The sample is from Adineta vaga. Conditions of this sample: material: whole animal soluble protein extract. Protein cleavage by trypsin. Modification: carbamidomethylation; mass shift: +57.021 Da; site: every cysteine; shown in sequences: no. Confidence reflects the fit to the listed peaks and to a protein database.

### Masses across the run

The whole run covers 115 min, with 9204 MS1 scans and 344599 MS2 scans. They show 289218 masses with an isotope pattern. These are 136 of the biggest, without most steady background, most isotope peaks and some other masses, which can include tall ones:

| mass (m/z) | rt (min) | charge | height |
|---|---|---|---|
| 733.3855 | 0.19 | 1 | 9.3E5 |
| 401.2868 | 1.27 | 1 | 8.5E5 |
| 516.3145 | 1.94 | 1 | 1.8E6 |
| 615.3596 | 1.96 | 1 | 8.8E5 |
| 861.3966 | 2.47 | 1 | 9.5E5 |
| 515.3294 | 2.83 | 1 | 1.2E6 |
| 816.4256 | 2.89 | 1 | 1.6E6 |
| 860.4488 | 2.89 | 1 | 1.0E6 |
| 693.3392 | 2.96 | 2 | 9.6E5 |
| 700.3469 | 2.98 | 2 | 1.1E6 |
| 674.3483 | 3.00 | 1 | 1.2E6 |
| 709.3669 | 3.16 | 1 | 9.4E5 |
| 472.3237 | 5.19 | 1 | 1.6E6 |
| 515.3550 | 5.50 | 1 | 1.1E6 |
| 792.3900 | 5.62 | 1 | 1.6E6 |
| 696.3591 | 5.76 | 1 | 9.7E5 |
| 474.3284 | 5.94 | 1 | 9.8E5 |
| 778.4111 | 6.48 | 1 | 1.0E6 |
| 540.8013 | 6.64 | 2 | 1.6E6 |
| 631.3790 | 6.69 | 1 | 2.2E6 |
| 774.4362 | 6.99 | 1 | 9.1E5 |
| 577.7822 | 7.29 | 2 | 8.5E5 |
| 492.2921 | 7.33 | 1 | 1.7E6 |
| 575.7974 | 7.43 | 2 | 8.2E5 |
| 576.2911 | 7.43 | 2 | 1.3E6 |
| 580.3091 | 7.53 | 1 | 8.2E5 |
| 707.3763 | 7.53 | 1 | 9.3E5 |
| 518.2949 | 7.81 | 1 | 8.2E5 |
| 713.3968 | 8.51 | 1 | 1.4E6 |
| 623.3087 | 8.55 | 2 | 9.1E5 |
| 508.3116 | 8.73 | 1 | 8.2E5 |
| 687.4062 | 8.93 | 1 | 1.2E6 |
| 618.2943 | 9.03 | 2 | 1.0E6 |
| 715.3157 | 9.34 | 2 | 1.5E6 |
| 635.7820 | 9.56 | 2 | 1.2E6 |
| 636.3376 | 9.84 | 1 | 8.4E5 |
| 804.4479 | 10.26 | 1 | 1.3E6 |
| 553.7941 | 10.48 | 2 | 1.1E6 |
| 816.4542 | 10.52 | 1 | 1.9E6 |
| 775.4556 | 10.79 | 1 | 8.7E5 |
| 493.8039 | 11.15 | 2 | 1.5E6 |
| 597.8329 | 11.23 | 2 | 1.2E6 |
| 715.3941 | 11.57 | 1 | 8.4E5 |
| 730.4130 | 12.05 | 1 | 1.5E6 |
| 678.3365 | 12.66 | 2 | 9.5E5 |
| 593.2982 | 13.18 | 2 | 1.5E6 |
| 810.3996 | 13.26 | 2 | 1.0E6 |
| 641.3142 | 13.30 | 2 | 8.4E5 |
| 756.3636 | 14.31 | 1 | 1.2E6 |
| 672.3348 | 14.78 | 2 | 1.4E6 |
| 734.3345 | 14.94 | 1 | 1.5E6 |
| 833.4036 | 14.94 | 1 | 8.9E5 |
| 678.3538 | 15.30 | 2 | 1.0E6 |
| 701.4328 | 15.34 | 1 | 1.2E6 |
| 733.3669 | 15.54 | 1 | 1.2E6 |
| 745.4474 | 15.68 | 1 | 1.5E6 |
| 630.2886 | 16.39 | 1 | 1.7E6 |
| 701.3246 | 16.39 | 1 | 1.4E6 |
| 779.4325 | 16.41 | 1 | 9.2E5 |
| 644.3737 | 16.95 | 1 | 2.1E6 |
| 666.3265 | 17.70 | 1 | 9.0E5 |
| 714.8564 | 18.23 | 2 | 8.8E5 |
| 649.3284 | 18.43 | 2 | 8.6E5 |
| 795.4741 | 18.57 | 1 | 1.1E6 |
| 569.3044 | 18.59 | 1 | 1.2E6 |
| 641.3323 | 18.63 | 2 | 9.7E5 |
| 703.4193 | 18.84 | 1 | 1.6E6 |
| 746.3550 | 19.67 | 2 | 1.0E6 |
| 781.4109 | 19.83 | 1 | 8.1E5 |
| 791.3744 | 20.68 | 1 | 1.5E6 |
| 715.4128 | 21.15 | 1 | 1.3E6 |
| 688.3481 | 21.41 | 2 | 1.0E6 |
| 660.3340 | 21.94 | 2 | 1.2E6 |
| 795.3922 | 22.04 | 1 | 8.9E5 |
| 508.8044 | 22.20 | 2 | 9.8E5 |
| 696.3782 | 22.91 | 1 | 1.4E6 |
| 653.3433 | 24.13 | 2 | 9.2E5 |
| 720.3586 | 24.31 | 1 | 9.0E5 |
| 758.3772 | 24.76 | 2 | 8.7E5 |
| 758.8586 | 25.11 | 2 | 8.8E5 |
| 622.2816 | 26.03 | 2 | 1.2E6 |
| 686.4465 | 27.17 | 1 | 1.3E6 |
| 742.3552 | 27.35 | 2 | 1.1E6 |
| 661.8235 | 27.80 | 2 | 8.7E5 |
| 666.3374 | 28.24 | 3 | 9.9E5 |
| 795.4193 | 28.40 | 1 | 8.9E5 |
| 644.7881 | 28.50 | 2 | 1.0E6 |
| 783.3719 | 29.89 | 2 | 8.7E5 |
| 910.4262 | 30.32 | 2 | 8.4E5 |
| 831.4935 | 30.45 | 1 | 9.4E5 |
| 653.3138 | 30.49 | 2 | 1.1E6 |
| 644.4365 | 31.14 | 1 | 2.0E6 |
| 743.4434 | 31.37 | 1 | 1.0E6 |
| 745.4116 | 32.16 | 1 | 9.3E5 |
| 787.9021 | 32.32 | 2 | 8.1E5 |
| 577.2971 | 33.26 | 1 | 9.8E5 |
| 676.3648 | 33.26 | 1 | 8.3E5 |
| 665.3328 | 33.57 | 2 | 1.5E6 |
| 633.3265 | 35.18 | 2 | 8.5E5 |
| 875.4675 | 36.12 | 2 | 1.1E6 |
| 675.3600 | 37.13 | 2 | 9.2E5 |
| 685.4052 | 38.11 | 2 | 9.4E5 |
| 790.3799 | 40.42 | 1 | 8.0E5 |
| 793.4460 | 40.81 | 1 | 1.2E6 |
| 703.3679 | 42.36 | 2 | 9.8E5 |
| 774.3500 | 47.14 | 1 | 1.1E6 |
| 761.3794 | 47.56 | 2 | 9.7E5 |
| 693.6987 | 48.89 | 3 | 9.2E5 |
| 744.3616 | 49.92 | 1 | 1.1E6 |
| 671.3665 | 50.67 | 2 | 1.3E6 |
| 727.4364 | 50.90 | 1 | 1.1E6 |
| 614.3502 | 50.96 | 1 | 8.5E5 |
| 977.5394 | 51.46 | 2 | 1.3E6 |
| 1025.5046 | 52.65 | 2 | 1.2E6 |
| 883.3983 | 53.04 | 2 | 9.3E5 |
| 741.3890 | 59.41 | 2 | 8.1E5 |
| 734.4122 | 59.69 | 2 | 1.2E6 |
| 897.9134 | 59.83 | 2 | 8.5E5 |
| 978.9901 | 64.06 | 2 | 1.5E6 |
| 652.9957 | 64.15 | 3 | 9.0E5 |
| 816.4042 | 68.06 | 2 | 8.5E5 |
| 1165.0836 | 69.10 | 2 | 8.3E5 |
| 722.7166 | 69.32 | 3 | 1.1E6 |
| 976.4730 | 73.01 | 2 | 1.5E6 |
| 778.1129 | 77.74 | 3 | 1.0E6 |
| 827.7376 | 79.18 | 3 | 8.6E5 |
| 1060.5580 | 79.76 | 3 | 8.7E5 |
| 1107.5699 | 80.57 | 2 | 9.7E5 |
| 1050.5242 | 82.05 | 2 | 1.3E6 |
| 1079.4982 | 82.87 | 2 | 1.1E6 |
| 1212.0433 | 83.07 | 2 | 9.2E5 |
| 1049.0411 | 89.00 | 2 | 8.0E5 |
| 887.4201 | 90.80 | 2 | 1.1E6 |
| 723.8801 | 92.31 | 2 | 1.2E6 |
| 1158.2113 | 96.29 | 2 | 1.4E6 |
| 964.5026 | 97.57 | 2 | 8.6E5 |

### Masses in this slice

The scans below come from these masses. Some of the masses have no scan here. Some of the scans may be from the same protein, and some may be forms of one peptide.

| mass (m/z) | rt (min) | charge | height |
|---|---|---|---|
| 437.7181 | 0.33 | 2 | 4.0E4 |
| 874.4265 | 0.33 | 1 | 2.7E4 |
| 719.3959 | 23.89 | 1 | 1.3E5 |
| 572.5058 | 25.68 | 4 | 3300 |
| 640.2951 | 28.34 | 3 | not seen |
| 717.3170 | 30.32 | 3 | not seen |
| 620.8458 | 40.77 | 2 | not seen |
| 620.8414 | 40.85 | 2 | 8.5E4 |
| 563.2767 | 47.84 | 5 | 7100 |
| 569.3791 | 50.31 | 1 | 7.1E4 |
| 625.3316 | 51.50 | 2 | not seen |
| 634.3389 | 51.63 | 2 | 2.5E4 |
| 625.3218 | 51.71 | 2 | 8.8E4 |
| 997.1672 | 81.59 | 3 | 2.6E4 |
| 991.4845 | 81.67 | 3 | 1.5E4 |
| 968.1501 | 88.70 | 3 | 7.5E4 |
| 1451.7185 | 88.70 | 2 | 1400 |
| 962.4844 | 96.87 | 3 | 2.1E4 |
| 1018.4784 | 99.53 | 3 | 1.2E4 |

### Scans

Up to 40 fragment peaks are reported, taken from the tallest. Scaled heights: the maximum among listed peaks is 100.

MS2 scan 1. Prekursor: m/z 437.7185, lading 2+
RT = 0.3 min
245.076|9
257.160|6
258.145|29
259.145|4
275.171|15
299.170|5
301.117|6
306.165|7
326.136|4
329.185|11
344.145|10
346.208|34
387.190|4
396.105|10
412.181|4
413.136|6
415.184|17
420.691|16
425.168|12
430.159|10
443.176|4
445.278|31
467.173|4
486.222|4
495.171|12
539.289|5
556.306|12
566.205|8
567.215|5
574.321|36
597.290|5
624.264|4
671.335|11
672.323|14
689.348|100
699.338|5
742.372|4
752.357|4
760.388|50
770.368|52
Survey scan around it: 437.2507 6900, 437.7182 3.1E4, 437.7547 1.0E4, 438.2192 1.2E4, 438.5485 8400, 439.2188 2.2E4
Best hit: NADEVAQK 99%
From: Aspartate aminotransferase (OKA104_LOCUS37873, A0A819Y1G5, Adineta steineri)
Ion assignments:
245.076|9 [internal DE]
257.160|6 [y2-H2O]
258.145|29 [y2-NH3]
259.145|4 [unknown]
275.171|15 [y2]
299.170|5 [internal VAQ]
301.117|6 [b3]
306.165|7 [unknown]
326.136|4 [internal DEV-H2O]
329.185|11 [y3-NH3]
344.145|10 [internal DEV]
346.208|34 [y3]
387.190|4 [unknown]
396.105|10 [unknown]
412.181|4 [unknown]
413.136|6 [b4-NH3]
415.184|17 [internal ADEV]
420.691|16 [unknown]
425.168|12 [unknown]
430.159|10 [b4]
443.176|4 [unknown]
445.278|31 [y4]
467.173|4 [unknown]
486.222|4 [unknown]
495.171|12 [unknown]
539.289|5 [unknown]
556.306|12 [y5-H2O]
566.205|8 [unknown]
567.215|5 [unknown]
574.321|36 [y5]
597.290|5 [unknown]
624.264|4 [unknown]
671.335|11 [y6-H2O]
672.323|14 [y6-NH3]
689.348|100 [y6]
699.338|5 [unknown]
742.372|4 [y7-H2O]
752.357|4 [unknown]
760.388|50 [y7]
770.368|52 [unknown]

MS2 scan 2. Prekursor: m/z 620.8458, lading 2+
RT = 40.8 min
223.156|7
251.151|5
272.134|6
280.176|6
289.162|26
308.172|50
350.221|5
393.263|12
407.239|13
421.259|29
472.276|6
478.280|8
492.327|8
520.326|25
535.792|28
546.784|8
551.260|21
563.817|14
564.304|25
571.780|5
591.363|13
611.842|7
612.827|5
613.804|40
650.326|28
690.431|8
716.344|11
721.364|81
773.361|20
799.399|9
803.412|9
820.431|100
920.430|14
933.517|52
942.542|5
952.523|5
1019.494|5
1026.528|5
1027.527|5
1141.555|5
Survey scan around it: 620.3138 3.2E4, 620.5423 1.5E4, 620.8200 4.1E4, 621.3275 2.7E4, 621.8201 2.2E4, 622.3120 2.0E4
Best hit: unidentified

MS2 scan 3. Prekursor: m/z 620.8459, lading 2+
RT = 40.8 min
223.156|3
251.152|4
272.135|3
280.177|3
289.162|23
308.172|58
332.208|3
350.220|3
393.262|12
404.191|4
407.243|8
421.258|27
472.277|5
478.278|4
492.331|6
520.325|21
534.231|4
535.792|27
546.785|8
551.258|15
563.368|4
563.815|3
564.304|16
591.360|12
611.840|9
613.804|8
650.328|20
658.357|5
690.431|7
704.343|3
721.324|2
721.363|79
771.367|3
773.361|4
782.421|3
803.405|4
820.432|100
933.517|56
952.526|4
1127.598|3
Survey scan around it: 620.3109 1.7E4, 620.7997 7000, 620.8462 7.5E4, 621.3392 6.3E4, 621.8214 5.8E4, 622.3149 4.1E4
Best hit: unidentified

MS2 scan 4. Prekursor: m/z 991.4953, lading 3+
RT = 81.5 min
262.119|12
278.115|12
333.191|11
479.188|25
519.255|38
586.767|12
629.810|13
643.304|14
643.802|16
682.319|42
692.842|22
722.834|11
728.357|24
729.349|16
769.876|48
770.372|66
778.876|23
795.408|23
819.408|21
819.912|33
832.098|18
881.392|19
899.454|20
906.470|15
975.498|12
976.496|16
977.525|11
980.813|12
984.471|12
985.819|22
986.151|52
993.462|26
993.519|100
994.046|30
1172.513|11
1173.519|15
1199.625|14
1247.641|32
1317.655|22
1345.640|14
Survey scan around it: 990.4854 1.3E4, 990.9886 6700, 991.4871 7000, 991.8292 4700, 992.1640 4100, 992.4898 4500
Best hit: NYSNPPAHGAYIVSTVLN(-17.03)NPTLFGEWK 20%; NYSNPPAHGAYIVSTVLNN(-17.03)PTLFGEWK 20%; something else 60%
The peaks do not settle the modification site.
From: Aspartate aminotransferase (OKA104_LOCUS37873, A0A819Y1G5, Adineta steineri), if the peptide is right
Ion assignments (first sequence):
262.119|12 [unknown]
278.115|12 [b2]
333.191|11 [y2]
479.188|25 [b4]
519.255|38 [y4]
586.767|12 [b11^2+]
629.810|13 [unknown]
643.304|14 [b12^2+]
643.802|16 [b12^2+ isotope]
682.319|42 [unknown]
692.842|22 [b13^2+]
722.834|11 [unknown]
728.357|24 [unknown]
729.349|16 [unknown]
769.876|48 [unknown]
770.372|66 [unknown]
778.876|23 [unknown]
795.408|23 [unknown]
819.408|21 [unknown]
819.912|33 [unknown]
832.098|18 [unknown]
881.392|19 [b8]
899.454|20 [unknown]
906.470|15 [unknown]
975.498|12 [unknown]
976.496|16 [unknown]
977.525|11 [y8]
980.813|12 [unknown]
984.471|12 [unknown]
985.819|22 [precursor-NH3^3+]
986.151|52 [precursor-NH3^3+ isotope]
993.462|26 [unknown]
993.519|100 [unknown]
994.046|30 [unknown]
1172.513|11 [b11]
1173.519|15 [b11 isotope]
1199.625|14 [unknown]
1247.641|32 [y23^2+]
1317.655|22 [unknown]
1345.640|14 [unknown]

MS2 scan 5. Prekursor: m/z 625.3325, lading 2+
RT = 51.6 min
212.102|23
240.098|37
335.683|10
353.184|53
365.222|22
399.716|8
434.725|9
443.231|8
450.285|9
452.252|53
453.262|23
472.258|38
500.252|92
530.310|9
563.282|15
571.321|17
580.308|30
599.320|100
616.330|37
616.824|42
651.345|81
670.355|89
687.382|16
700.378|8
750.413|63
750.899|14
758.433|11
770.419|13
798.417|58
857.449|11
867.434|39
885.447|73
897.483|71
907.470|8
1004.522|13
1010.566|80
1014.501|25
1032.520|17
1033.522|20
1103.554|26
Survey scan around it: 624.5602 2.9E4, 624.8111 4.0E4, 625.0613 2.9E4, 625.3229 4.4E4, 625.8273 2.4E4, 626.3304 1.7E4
Best hit: QE(-18.01)LFVAQSFAK 90%
From: Aspartate aminotransferase (OKA104_LOCUS37873, A0A819Y1G5, Adineta steineri)
Ion assignments:
212.102|23 [a2]
240.098|37 [b2]
335.683|10 [unknown]
353.184|53 [b3]
365.222|22 [y3]
399.716|8 [unknown]
434.725|9 [unknown]
443.231|8 [unknown]
450.285|9 [unknown]
452.252|53 [y4]
453.262|23 [unknown]
472.258|38 [a4]
500.252|92 [b4]
530.310|9 [unknown]
563.282|15 [y5-NH3]
571.321|17 [a5]
580.308|30 [y5]
599.320|100 [b5]
616.330|37 [precursor-H2O^2+]
616.824|42 [precursor-NH3^2+]
651.345|81 [y6]
670.355|89 [b6]
687.382|16 [unknown]
700.378|8 [unknown]
750.413|63 [y7]
750.899|14 [unknown]
758.433|11 [unknown]
770.419|13 [a7]
798.417|58 [b7]
857.449|11 [a8]
867.434|39 [b8-H2O]
885.447|73 [b8]
897.483|71 [y8]
907.470|8 [unknown]
1004.522|13 [a9]
1010.566|80 [y9]
1014.501|25 [b9-H2O]
1032.520|17 [b9]
1033.522|20 [b9 isotope]
1103.554|26 [b10]

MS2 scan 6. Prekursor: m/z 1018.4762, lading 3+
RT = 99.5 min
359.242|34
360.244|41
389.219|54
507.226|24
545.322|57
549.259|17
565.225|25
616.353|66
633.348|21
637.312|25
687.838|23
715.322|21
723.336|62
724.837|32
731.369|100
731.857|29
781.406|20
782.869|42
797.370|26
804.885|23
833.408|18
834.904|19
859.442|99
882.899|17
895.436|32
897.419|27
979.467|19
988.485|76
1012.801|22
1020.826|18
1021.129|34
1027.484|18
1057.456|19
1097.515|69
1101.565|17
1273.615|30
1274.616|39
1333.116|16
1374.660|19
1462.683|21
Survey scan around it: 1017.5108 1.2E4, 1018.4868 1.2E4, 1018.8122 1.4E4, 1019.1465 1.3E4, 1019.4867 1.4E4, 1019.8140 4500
Best hit: unknown

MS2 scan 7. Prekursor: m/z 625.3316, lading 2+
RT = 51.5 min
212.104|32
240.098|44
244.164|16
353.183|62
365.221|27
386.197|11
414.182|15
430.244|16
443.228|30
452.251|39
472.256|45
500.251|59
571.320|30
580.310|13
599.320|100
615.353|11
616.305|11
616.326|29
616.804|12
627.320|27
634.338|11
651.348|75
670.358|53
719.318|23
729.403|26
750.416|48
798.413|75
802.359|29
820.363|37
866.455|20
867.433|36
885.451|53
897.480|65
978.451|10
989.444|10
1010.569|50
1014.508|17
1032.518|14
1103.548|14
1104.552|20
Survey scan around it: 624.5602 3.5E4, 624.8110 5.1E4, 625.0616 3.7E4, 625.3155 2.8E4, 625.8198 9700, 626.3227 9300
The same precursor as scan 5 and at about the same time. Recurring here: scan 5's b10, y3, y4, y5, y6, y7, y8 and y9.
Best hit: QE(-18.01)LFVAQSFAK 90%
From: Aspartate aminotransferase (OKA104_LOCUS37873, A0A819Y1G5, Adineta steineri)
Ion assignments:
212.104|32 [a2]
240.098|44 [b2]
244.164|16 [unknown]
353.183|62 [b3]
365.221|27 [y3]
386.197|11 [unknown]
414.182|15 [unknown]
430.244|16 [unknown]
443.228|30 [unknown]
452.251|39 [y4]
472.256|45 [a4]
500.251|59 [b4]
571.320|30 [a5]
580.310|13 [y5]
599.320|100 [b5]
615.353|11 [unknown]
616.305|11 [unknown]
616.326|29 [precursor-H2O^2+]
616.804|12 [unknown]
627.320|27 [unknown]
634.338|11 [unknown]
651.348|75 [y6]
670.358|53 [b6]
719.318|23 [unknown]
729.403|26 [unknown]
750.416|48 [y7]
798.413|75 [b7]
802.359|29 [unknown]
820.363|37 [unknown]
866.455|20 [unknown]
867.433|36 [b8-H2O]
885.451|53 [b8]
897.480|65 [y8]
978.451|10 [unknown]
989.444|10 [unknown]
1010.569|50 [y9]
1014.508|17 [b9-H2O]
1032.518|14 [b9]
1103.548|14 [b10]
1104.552|20 [unknown]

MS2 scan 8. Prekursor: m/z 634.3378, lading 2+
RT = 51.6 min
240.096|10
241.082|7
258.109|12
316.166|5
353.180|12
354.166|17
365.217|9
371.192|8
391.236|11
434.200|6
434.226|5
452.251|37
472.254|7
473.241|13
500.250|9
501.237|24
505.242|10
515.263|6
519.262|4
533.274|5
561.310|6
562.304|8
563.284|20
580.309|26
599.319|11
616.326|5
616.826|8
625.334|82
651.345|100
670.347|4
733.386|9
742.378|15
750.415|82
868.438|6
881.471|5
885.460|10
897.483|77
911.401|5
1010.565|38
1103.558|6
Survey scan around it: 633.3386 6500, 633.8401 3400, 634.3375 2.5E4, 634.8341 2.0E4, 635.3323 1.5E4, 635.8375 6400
Against scan 5, this peptide measures about 18.01 Da heavier. Recurring here: that scan's y3, y4, y5, y6, y7, y8 and y9. Shifted by that mass: scan 5's b2 to 258.109, b3 to 371.192.
Best hit: QELFVAQSFAK 99%
From: Aspartate aminotransferase (OKA104_LOCUS37873, A0A819Y1G5, Adineta steineri)
Ion assignments:
240.096|10 [b2-H2O]
241.082|7 [b2-NH3]
258.109|12 [b2]
316.166|5 [unknown]
353.180|12 [b3-H2O]
354.166|17 [b3-NH3]
365.217|9 [y3]
371.192|8 [b3]
391.236|11 [unknown]
434.200|6 [internal AQSF]
434.226|5 [unknown]
452.251|37 [y4]
472.254|7 [unknown]
473.241|13 [unknown]
500.250|9 [b4-H2O]
501.237|24 [b4-NH3]
505.242|10 [unknown]
515.263|6 [unknown]
519.262|4 [unknown]
533.274|5 [unknown]
561.310|6 [unknown]
562.304|8 [y5-H2O]
563.284|20 [y5-NH3]
580.309|26 [y5]
599.319|11 [b5-H2O]
616.326|5 [unknown]
616.826|8 [unknown]
625.334|82 [precursor-H2O^2+]
651.345|100 [y6]
670.347|4 [unknown]
733.386|9 [y7-NH3]
742.378|15 [unknown]
750.415|82 [y7]
868.438|6 [unknown]
881.471|5 [unknown]
885.460|10 [unknown]
897.483|77 [y8]
911.401|5 [unknown]
1010.565|38 [y9]
1103.558|6 [b10-H2O]

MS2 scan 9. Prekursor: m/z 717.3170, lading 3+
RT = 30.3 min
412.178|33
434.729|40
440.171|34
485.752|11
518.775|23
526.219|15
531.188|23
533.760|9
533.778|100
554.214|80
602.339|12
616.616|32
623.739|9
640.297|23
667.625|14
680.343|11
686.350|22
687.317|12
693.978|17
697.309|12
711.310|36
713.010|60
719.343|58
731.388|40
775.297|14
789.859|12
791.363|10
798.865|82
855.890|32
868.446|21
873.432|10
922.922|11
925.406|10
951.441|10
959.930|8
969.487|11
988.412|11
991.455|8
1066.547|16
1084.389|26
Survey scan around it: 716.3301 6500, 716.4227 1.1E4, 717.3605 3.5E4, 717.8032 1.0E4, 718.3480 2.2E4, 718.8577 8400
Best hit: ACAHNPTGCDPTHEQWIR 99%
From: Aspartate aminotransferase (OKA104_LOCUS37873, A0A819Y1G5, Adineta steineri)
Ion assignments:
412.178|33 [a4]
434.729|40 [y6^2+]
440.171|34 [b4]
485.752|11 [unknown]
518.775|23 [unknown]
526.219|15 [a5]
531.188|23 [internal PTGCD]
533.760|9 [unknown]
533.778|100 [y8^2+]
554.214|80 [b5]
602.339|12 [y4]
616.616|32 [y15^3+]
623.739|9 [unknown]
640.297|23 [unknown]
667.625|14 [unknown]
680.343|11 [unknown]
686.350|22 [unknown]
687.317|12 [unknown]
693.978|17 [unknown]
697.309|12 [unknown]
711.310|36 [precursor-H2O^3+]
713.010|60 [unknown]
719.343|58 [unknown]
731.388|40 [y5]
775.297|14 [unknown]
789.859|12 [y13-H2O^2+]
791.363|10 [unknown]
798.865|82 [y13^2+]
855.890|32 [y14^2+]
868.446|21 [y6]
873.432|10 [unknown]
922.922|11 [unknown]
925.406|10 [unknown]
951.441|10 [unknown]
959.930|8 [y16^2+]
969.487|11 [y7]
988.412|11 [b17^2+]
991.455|8 [unknown]
1066.547|16 [y8]
1084.389|26 [b10]

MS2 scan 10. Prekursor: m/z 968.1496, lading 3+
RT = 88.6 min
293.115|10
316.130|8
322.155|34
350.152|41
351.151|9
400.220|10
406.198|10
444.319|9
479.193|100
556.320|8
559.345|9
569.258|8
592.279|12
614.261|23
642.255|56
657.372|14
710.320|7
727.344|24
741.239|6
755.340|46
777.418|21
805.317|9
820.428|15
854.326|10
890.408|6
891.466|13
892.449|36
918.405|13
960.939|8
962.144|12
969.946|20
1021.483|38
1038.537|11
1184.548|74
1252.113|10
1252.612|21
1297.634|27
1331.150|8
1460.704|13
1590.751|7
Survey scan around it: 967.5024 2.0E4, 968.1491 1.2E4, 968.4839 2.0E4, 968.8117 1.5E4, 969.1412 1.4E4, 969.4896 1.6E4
Best hit: QLGTPGSWEHIIQQTGMFAYTGLNPR 90%
From: Aspartate aminotransferase (OKA104_LOCUS37873, A0A819Y1G5, Adineta steineri)
Ion assignments:
293.115|10 [unknown]
316.130|8 [unknown]
322.155|34 [unknown]
350.152|41 [unknown]
351.151|9 [unknown]
400.220|10 [b4]
406.198|10 [unknown]
444.319|9 [unknown]
479.193|100 [unknown]
556.320|8 [y5]
559.345|9 [unknown]
569.258|8 [unknown]
592.279|12 [unknown]
614.261|23 [unknown]
642.255|56 [unknown]
657.372|14 [y6]
710.320|7 [unknown]
727.344|24 [unknown]
741.239|6 [unknown]
755.340|46 [unknown]
777.418|21 [unknown]
805.317|9 [unknown]
820.428|15 [y7]
854.326|10 [unknown]
890.408|6 [unknown]
891.466|13 [y8]
892.449|36 [unknown]
918.405|13 [unknown]
960.939|8 [unknown]
962.144|12 [precursor-H2O^3+]
969.946|20 [unknown]
1021.483|38 [unknown]
1038.537|11 [y9]
1184.548|74 [unknown]
1252.113|10 [y22^2+]
1252.612|21 [y22^2+ isotope]
1297.634|27 [unknown]
1331.150|8 [y24^2+]
1460.704|13 [unknown]
1590.751|7 [unknown]

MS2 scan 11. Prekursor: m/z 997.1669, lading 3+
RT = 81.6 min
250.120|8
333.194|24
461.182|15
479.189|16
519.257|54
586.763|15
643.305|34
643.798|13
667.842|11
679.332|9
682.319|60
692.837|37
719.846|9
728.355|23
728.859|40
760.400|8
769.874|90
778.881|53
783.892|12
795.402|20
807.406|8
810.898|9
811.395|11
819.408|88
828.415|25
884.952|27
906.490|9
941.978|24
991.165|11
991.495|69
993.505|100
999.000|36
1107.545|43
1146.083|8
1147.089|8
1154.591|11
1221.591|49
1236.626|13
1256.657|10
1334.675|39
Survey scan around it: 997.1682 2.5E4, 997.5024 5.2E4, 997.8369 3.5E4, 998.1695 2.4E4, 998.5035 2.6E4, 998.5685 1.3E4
Best hit: NYSNPPAHGAYIVSTVLNNPTLFGEWK 60%; something else 40%
From: Aspartate aminotransferase (OKA104_LOCUS37873, A0A819Y1G5, Adineta steineri), if the peptide is right
Ion assignments:
250.120|8 [a2]
333.194|24 [y2]
461.182|15 [b4-H2O]
479.189|16 [b4]
519.257|54 [y4]
586.763|15 [b11^2+]
643.305|34 [b12^2+]
643.798|13 [unknown]
667.842|11 [unknown]
679.332|9 [unknown]
682.319|60 [unknown]
692.837|37 [b13^2+]
719.846|9 [unknown]
728.355|23 [unknown]
728.859|40 [unknown]
760.400|8 [unknown]
769.874|90 [unknown]
778.881|53 [unknown]
783.892|12 [unknown]
795.402|20 [unknown]
807.406|8 [unknown]
810.898|9 [unknown]
811.395|11 [unknown]
819.408|88 [unknown]
828.415|25 [unknown]
884.952|27 [unknown]
906.490|9 [unknown]
941.978|24 [unknown]
991.165|11 [precursor-H2O^3+]
991.495|69 [precursor-NH3^3+]
993.505|100 [unknown]
999.000|36 [unknown]
1107.545|43 [unknown]
1146.083|8 [unknown]
1147.089|8 [unknown]
1154.591|11 [unknown]
1221.591|49 [unknown]
1236.626|13 [unknown]
1256.657|10 [unknown]
1334.675|39 [unknown]

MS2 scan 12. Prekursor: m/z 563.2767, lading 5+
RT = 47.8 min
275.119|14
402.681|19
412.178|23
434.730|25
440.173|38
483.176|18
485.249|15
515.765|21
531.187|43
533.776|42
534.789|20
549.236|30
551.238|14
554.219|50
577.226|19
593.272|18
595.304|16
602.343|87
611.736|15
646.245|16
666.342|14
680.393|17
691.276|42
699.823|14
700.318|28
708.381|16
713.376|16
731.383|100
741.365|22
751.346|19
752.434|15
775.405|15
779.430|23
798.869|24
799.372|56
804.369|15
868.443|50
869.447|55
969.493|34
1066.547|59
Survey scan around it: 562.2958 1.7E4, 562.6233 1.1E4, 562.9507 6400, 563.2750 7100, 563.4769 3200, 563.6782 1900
Against scan 9, the neutral mass is about 662.42 Da heavier. Recurring here: scan 9's y4, y5, y6, y6^2+, y7, y8, y8^2+ and y13^2+.
Best hit: SVIILHACAHNPTGCDPTHEQWIR 90%
From: Aspartate aminotransferase (OKA104_LOCUS37873, A0A819Y1G5, Adineta steineri)
Ion assignments:
275.119|14 [unknown]
402.681|19 [unknown]
412.178|23 [unknown]
434.730|25 [y6^2+]
440.173|38 [internal HACA]
483.176|18 [internal CAHN]
485.249|15 [y7^2+]
515.765|21 [unknown]
531.187|43 [internal PTGCD]
533.776|42 [y8^2+]
534.789|20 [unknown]
549.236|30 [unknown]
551.238|14 [unknown]
554.219|50 [unknown]
577.226|19 [unknown]
593.272|18 [internal PTHEQ]
595.304|16 [unknown]
602.343|87 [y4]
611.736|15 [unknown]
646.245|16 [unknown]
666.342|14 [unknown]
680.393|17 [unknown]
691.276|42 [unknown]
699.823|14 [y11^2+]
700.318|28 [unknown]
708.381|16 [unknown]
713.376|16 [y5-H2O]
731.383|100 [y5]
741.365|22 [unknown]
751.346|19 [unknown]
752.434|15 [unknown]
775.405|15 [unknown]
779.430|23 [unknown]
798.869|24 [y13^2+]
799.372|56 [unknown]
804.369|15 [unknown]
868.443|50 [y6]
869.447|55 [y6 isotope]
969.493|34 [y7]
1066.547|59 [y8]

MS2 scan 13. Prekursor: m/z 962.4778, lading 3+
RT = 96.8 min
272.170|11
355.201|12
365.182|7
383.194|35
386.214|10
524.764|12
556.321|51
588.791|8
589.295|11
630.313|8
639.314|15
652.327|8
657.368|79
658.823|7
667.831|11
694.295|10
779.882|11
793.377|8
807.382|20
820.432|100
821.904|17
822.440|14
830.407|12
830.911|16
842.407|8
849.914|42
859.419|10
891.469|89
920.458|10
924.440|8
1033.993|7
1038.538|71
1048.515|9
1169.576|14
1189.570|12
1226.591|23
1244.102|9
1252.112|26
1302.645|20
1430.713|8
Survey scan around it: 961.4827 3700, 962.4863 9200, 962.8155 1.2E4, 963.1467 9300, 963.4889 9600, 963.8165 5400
Against scan 10, the neutral mass is about 17.02 Da lighter. Shared peaks include scan 10's y5, y6, y7, y8, y9 and y22^2+. Moved by the same mass: that scan's b4 to 383.194.
Best hit: (-17.03)-QLGTPGSWEHIIQQTGMFAYTGLNPR 99%
From: Aspartate aminotransferase (OKA104_LOCUS37873, A0A819Y1G5, Adineta steineri)
Ion assignments:
272.170|11 [y2]
355.201|12 [unknown]
365.182|7 [b4-H2O]
383.194|35 [b4]
386.214|10 [y3]
524.764|12 [unknown]
556.321|51 [y5]
588.791|8 [unknown]
589.295|11 [unknown]
630.313|8 [unknown]
639.314|15 [unknown]
652.327|8 [unknown]
657.368|79 [y6]
658.823|7 [unknown]
667.831|11 [unknown]
694.295|10 [internal PGSWEH]
779.882|11 [b14^2+]
793.377|8 [unknown]
807.382|20 [unknown]
820.432|100 [y7]
821.904|17 [b15-NH3^2+]
822.440|14 [unknown]
830.407|12 [b15^2+]
830.911|16 [b15^2+ isotope]
842.407|8 [unknown]
849.914|42 [b16-H2O^2+]
859.419|10 [unknown]
891.469|89 [y8]
920.458|10 [unknown]
924.440|8 [b17^2+]
1033.993|7 [unknown]
1038.538|71 [y9]
1048.515|9 [unknown]
1169.576|14 [y10]
1189.570|12 [b11]
1226.591|23 [y11]
1244.102|9 [unknown]
1252.112|26 [y22^2+]
1302.645|20 [b12]
1430.713|8 [b13]

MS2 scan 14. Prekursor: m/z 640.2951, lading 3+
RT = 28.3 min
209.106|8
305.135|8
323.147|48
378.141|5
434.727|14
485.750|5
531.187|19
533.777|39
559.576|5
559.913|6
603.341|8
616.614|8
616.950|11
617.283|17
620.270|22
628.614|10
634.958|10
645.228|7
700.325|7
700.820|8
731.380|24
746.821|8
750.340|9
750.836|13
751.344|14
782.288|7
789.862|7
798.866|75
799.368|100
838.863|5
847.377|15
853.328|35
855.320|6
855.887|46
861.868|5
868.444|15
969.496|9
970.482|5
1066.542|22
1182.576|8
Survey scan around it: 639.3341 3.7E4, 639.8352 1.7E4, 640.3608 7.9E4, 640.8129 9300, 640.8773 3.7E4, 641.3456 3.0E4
Compared with scan 9, the neutral mass is about 231.07 Da lighter. Recurring here: scan 9's y6, y6^2+, y7, y8, y8^2+, y13^2+, y14^2+ and y15^3+. Shifted by that mass: that scan's b4 to 209.106 (b2 here), b5 to 323.147 (b3 here), b10 to 853.328 (b8 here).
Best hit: AHNPTGCDPTHEQWIR 90%
From: Aspartate aminotransferase (OKA104_LOCUS37873, A0A819Y1G5, Adineta steineri)
Ion assignments:
209.106|8 [b2]
305.135|8 [b3-H2O]
323.147|48 [b3]
378.141|5 [unknown]
434.727|14 [y6^2+]
485.750|5 [unknown]
531.187|19 [internal PTGCD]
533.777|39 [y8^2+]
559.576|5 [unknown]
559.913|6 [unknown]
603.341|8 [unknown]
616.614|8 [y15^3+]
616.950|11 [y15^3+ isotope]
617.283|17 [y15^3+ 2nd isotope]
620.270|22 [unknown]
628.614|10 [unknown]
634.958|10 [unknown]
645.228|7 [unknown]
700.325|7 [unknown]
700.820|8 [unknown]
731.380|24 [y5]
746.821|8 [unknown]
750.340|9 [y12^2+]
750.836|13 [y12^2+ isotope]
751.344|14 [y12^2+ 2nd isotope]
782.288|7 [unknown]
789.862|7 [y13-H2O^2+]
798.866|75 [y13^2+]
799.368|100 [y13^2+ isotope]
838.863|5 [unknown]
847.377|15 [y14-NH3^2+]
853.328|35 [b8]
855.320|6 [unknown]
855.887|46 [y14^2+]
861.868|5 [unknown]
868.444|15 [y6]
969.496|9 [y7]
970.482|5 [unknown]
1066.542|22 [y8]
1182.576|8 [unknown]

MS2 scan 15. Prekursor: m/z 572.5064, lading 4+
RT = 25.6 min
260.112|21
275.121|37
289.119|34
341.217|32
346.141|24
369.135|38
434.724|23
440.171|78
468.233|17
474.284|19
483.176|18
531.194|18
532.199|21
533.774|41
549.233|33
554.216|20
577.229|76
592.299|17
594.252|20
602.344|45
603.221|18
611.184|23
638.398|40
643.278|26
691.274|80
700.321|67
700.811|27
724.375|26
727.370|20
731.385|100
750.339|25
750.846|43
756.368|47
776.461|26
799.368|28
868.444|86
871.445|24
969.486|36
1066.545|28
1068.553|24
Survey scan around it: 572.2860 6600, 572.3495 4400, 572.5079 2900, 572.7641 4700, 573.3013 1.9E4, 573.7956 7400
Compared with scan 9, the neutral mass is about 137.07 Da heavier. Shared peaks include scan 9's y4, y5, y6, y6^2+, y7, y8 and y8^2+. Moved by the same mass: that scan's b4 to 577.229 (b5 here), b5 to 691.274 (b6 here).
Best hit: HACAHNPTGCDPTHEQWIR 99%
From: Aspartate aminotransferase (OKA104_LOCUS37873, A0A819Y1G5, Adineta steineri)
Ion assignments:
260.112|21 [unknown]
275.121|37 [unknown]
289.119|34 [b5^2+]
341.217|32 [unknown]
346.141|24 [b6^2+]
369.135|38 [b3]
434.724|23 [y6^2+]
440.171|78 [b4]
468.233|17 [unknown]
474.284|19 [y3]
483.176|18 [internal CAHN]
531.194|18 [unknown]
532.199|21 [unknown]
533.774|41 [y8^2+]
549.233|33 [a5]
554.216|20 [unknown]
577.229|76 [b5]
592.299|17 [unknown]
594.252|20 [unknown]
602.344|45 [y4]
603.221|18 [unknown]
611.184|23 [unknown]
638.398|40 [unknown]
643.278|26 [unknown]
691.274|80 [b6]
700.321|67 [unknown]
700.811|27 [unknown]
724.375|26 [unknown]
727.370|20 [unknown]
731.385|100 [y5]
750.339|25 [y12^2+]
750.846|43 [y12^2+ isotope]
756.368|47 [unknown]
776.461|26 [unknown]
799.368|28 [unknown]
868.444|86 [y6]
871.445|24 [unknown]
969.486|36 [y7]
1066.545|28 [y8]
1068.553|24 [unknown]

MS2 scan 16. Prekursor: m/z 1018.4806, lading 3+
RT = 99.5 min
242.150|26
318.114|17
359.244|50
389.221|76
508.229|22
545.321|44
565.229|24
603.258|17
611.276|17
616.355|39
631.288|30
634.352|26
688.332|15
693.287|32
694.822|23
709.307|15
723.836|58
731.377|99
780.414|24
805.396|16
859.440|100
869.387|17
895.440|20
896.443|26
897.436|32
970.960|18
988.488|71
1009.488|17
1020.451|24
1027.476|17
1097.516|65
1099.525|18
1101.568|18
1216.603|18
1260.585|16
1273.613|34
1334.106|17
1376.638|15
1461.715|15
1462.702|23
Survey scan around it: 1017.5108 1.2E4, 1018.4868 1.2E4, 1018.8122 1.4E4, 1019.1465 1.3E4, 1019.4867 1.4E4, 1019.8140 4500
Best hit: unassigned

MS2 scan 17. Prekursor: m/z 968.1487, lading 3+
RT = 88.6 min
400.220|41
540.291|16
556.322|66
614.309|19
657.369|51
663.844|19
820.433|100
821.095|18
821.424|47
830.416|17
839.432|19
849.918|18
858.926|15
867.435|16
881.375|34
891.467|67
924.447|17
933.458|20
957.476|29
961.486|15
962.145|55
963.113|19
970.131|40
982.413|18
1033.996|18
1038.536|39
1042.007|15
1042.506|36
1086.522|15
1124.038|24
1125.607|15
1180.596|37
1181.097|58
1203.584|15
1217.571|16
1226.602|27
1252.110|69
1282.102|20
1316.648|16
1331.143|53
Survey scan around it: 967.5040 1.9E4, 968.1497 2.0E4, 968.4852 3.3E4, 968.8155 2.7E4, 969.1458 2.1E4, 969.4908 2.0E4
The same precursor as scan 10 and at about the same time. Recurring here: that scan's b4, y5, y6, y7, y8, y9, y22^2+ and y24^2+.
Best hit: QLGTPGSWEHIIQQTGMFAYTGLNPR 90%
From: Aspartate aminotransferase (OKA104_LOCUS37873, A0A819Y1G5, Adineta steineri)
Ion assignments:
400.220|41 [b4]
540.291|16 [unknown]
556.322|66 [y5]
614.309|19 [unknown]
657.369|51 [y6]
663.844|19 [unknown]
820.433|100 [y7]
821.095|18 [unknown]
821.424|47 [unknown]
830.416|17 [b15-NH3^2+]
839.432|19 [unknown]
849.918|18 [unknown]
858.926|15 [b16-NH3^2+]
867.435|16 [b16^2+]
881.375|34 [unknown]
891.467|67 [y8]
924.447|17 [b17-NH3^2+]
933.458|20 [unknown]
957.476|29 [unknown]
961.486|15 [unknown]
962.145|55 [precursor-H2O^3+]
963.113|19 [unknown]
970.131|40 [unknown]
982.413|18 [unknown]
1033.996|18 [unknown]
1038.536|39 [y9]
1042.007|15 [b19^2+]
1042.506|36 [unknown]
1086.522|15 [unknown]
1124.038|24 [unknown]
1125.607|15 [unknown]
1180.596|37 [unknown]
1181.097|58 [unknown]
1203.584|15 [y21^2+]
1217.571|16 [unknown]
1226.602|27 [y11]
1252.110|69 [y22^2+]
1282.102|20 [unknown]
1316.648|16 [unknown]
1331.143|53 [y24^2+]

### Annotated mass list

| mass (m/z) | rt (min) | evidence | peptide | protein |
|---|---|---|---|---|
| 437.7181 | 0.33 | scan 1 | NADEVAQK | Aspartate aminotransferase (A0A819Y1G5) |
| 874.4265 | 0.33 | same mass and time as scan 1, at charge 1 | NADEVAQK | Aspartate aminotransferase (A0A819Y1G5) |
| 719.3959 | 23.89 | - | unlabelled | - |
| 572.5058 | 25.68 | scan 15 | HACAHNPTGCDPTHEQWIR | Aspartate aminotransferase (A0A819Y1G5) |
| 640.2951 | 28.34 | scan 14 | AHNPTGCDPTHEQWIR | Aspartate aminotransferase (A0A819Y1G5) |
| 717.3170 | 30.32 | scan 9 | ACAHNPTGCDPTHEQWIR | Aspartate aminotransferase (A0A819Y1G5) |
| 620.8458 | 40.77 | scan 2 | unlabelled | - |
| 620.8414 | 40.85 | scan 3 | unlabelled | - |
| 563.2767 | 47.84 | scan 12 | SVIILHACAHNPTGCDPTHEQWIR | Aspartate aminotransferase (A0A819Y1G5) |
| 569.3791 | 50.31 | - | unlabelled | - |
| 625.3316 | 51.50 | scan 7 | QE(-18.01)LFVAQSFAK | Aspartate aminotransferase (A0A819Y1G5) |
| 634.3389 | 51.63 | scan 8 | QELFVAQSFAK | Aspartate aminotransferase (A0A819Y1G5) |
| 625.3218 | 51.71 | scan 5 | QE(-18.01)LFVAQSFAK | Aspartate aminotransferase (A0A819Y1G5) |
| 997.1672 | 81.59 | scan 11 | NYSNPPAHGAYIVSTVLNNPTLFGEWK (uncertain) | Aspartate aminotransferase (A0A819Y1G5), if the peptide is right |
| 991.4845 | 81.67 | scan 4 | NYSNPPAHGAYIVSTVLN(-17.03)NPTLFGEWK (only a guess) | Aspartate aminotransferase (A0A819Y1G5), if the peptide is right |
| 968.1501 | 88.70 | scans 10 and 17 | QLGTPGSWEHIIQQTGMFAYTGLNPR | Aspartate aminotransferase (A0A819Y1G5) |
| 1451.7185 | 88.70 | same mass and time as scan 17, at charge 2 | QLGTPGSWEHIIQQTGMFAYTGLNPR | Aspartate aminotransferase (A0A819Y1G5) |
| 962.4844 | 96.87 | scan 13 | (-17.03)-QLGTPGSWEHIIQQTGMFAYTGLNPR | Aspartate aminotransferase (A0A819Y1G5) |
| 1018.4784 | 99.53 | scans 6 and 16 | unlabelled | - |

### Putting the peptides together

- Scans 1, 5, 7, 8, 9, 10, 12, 13, 14, 15 and 17: 7 peptides of Aspartate aminotransferase (OKA104_LOCUS37873, A0A819Y1G5, Adineta steineri). These scans cover residues 181-204, 246-256, 341-366 and 394-401 of its 415 residues. Scans 4 and 11 may belong here too.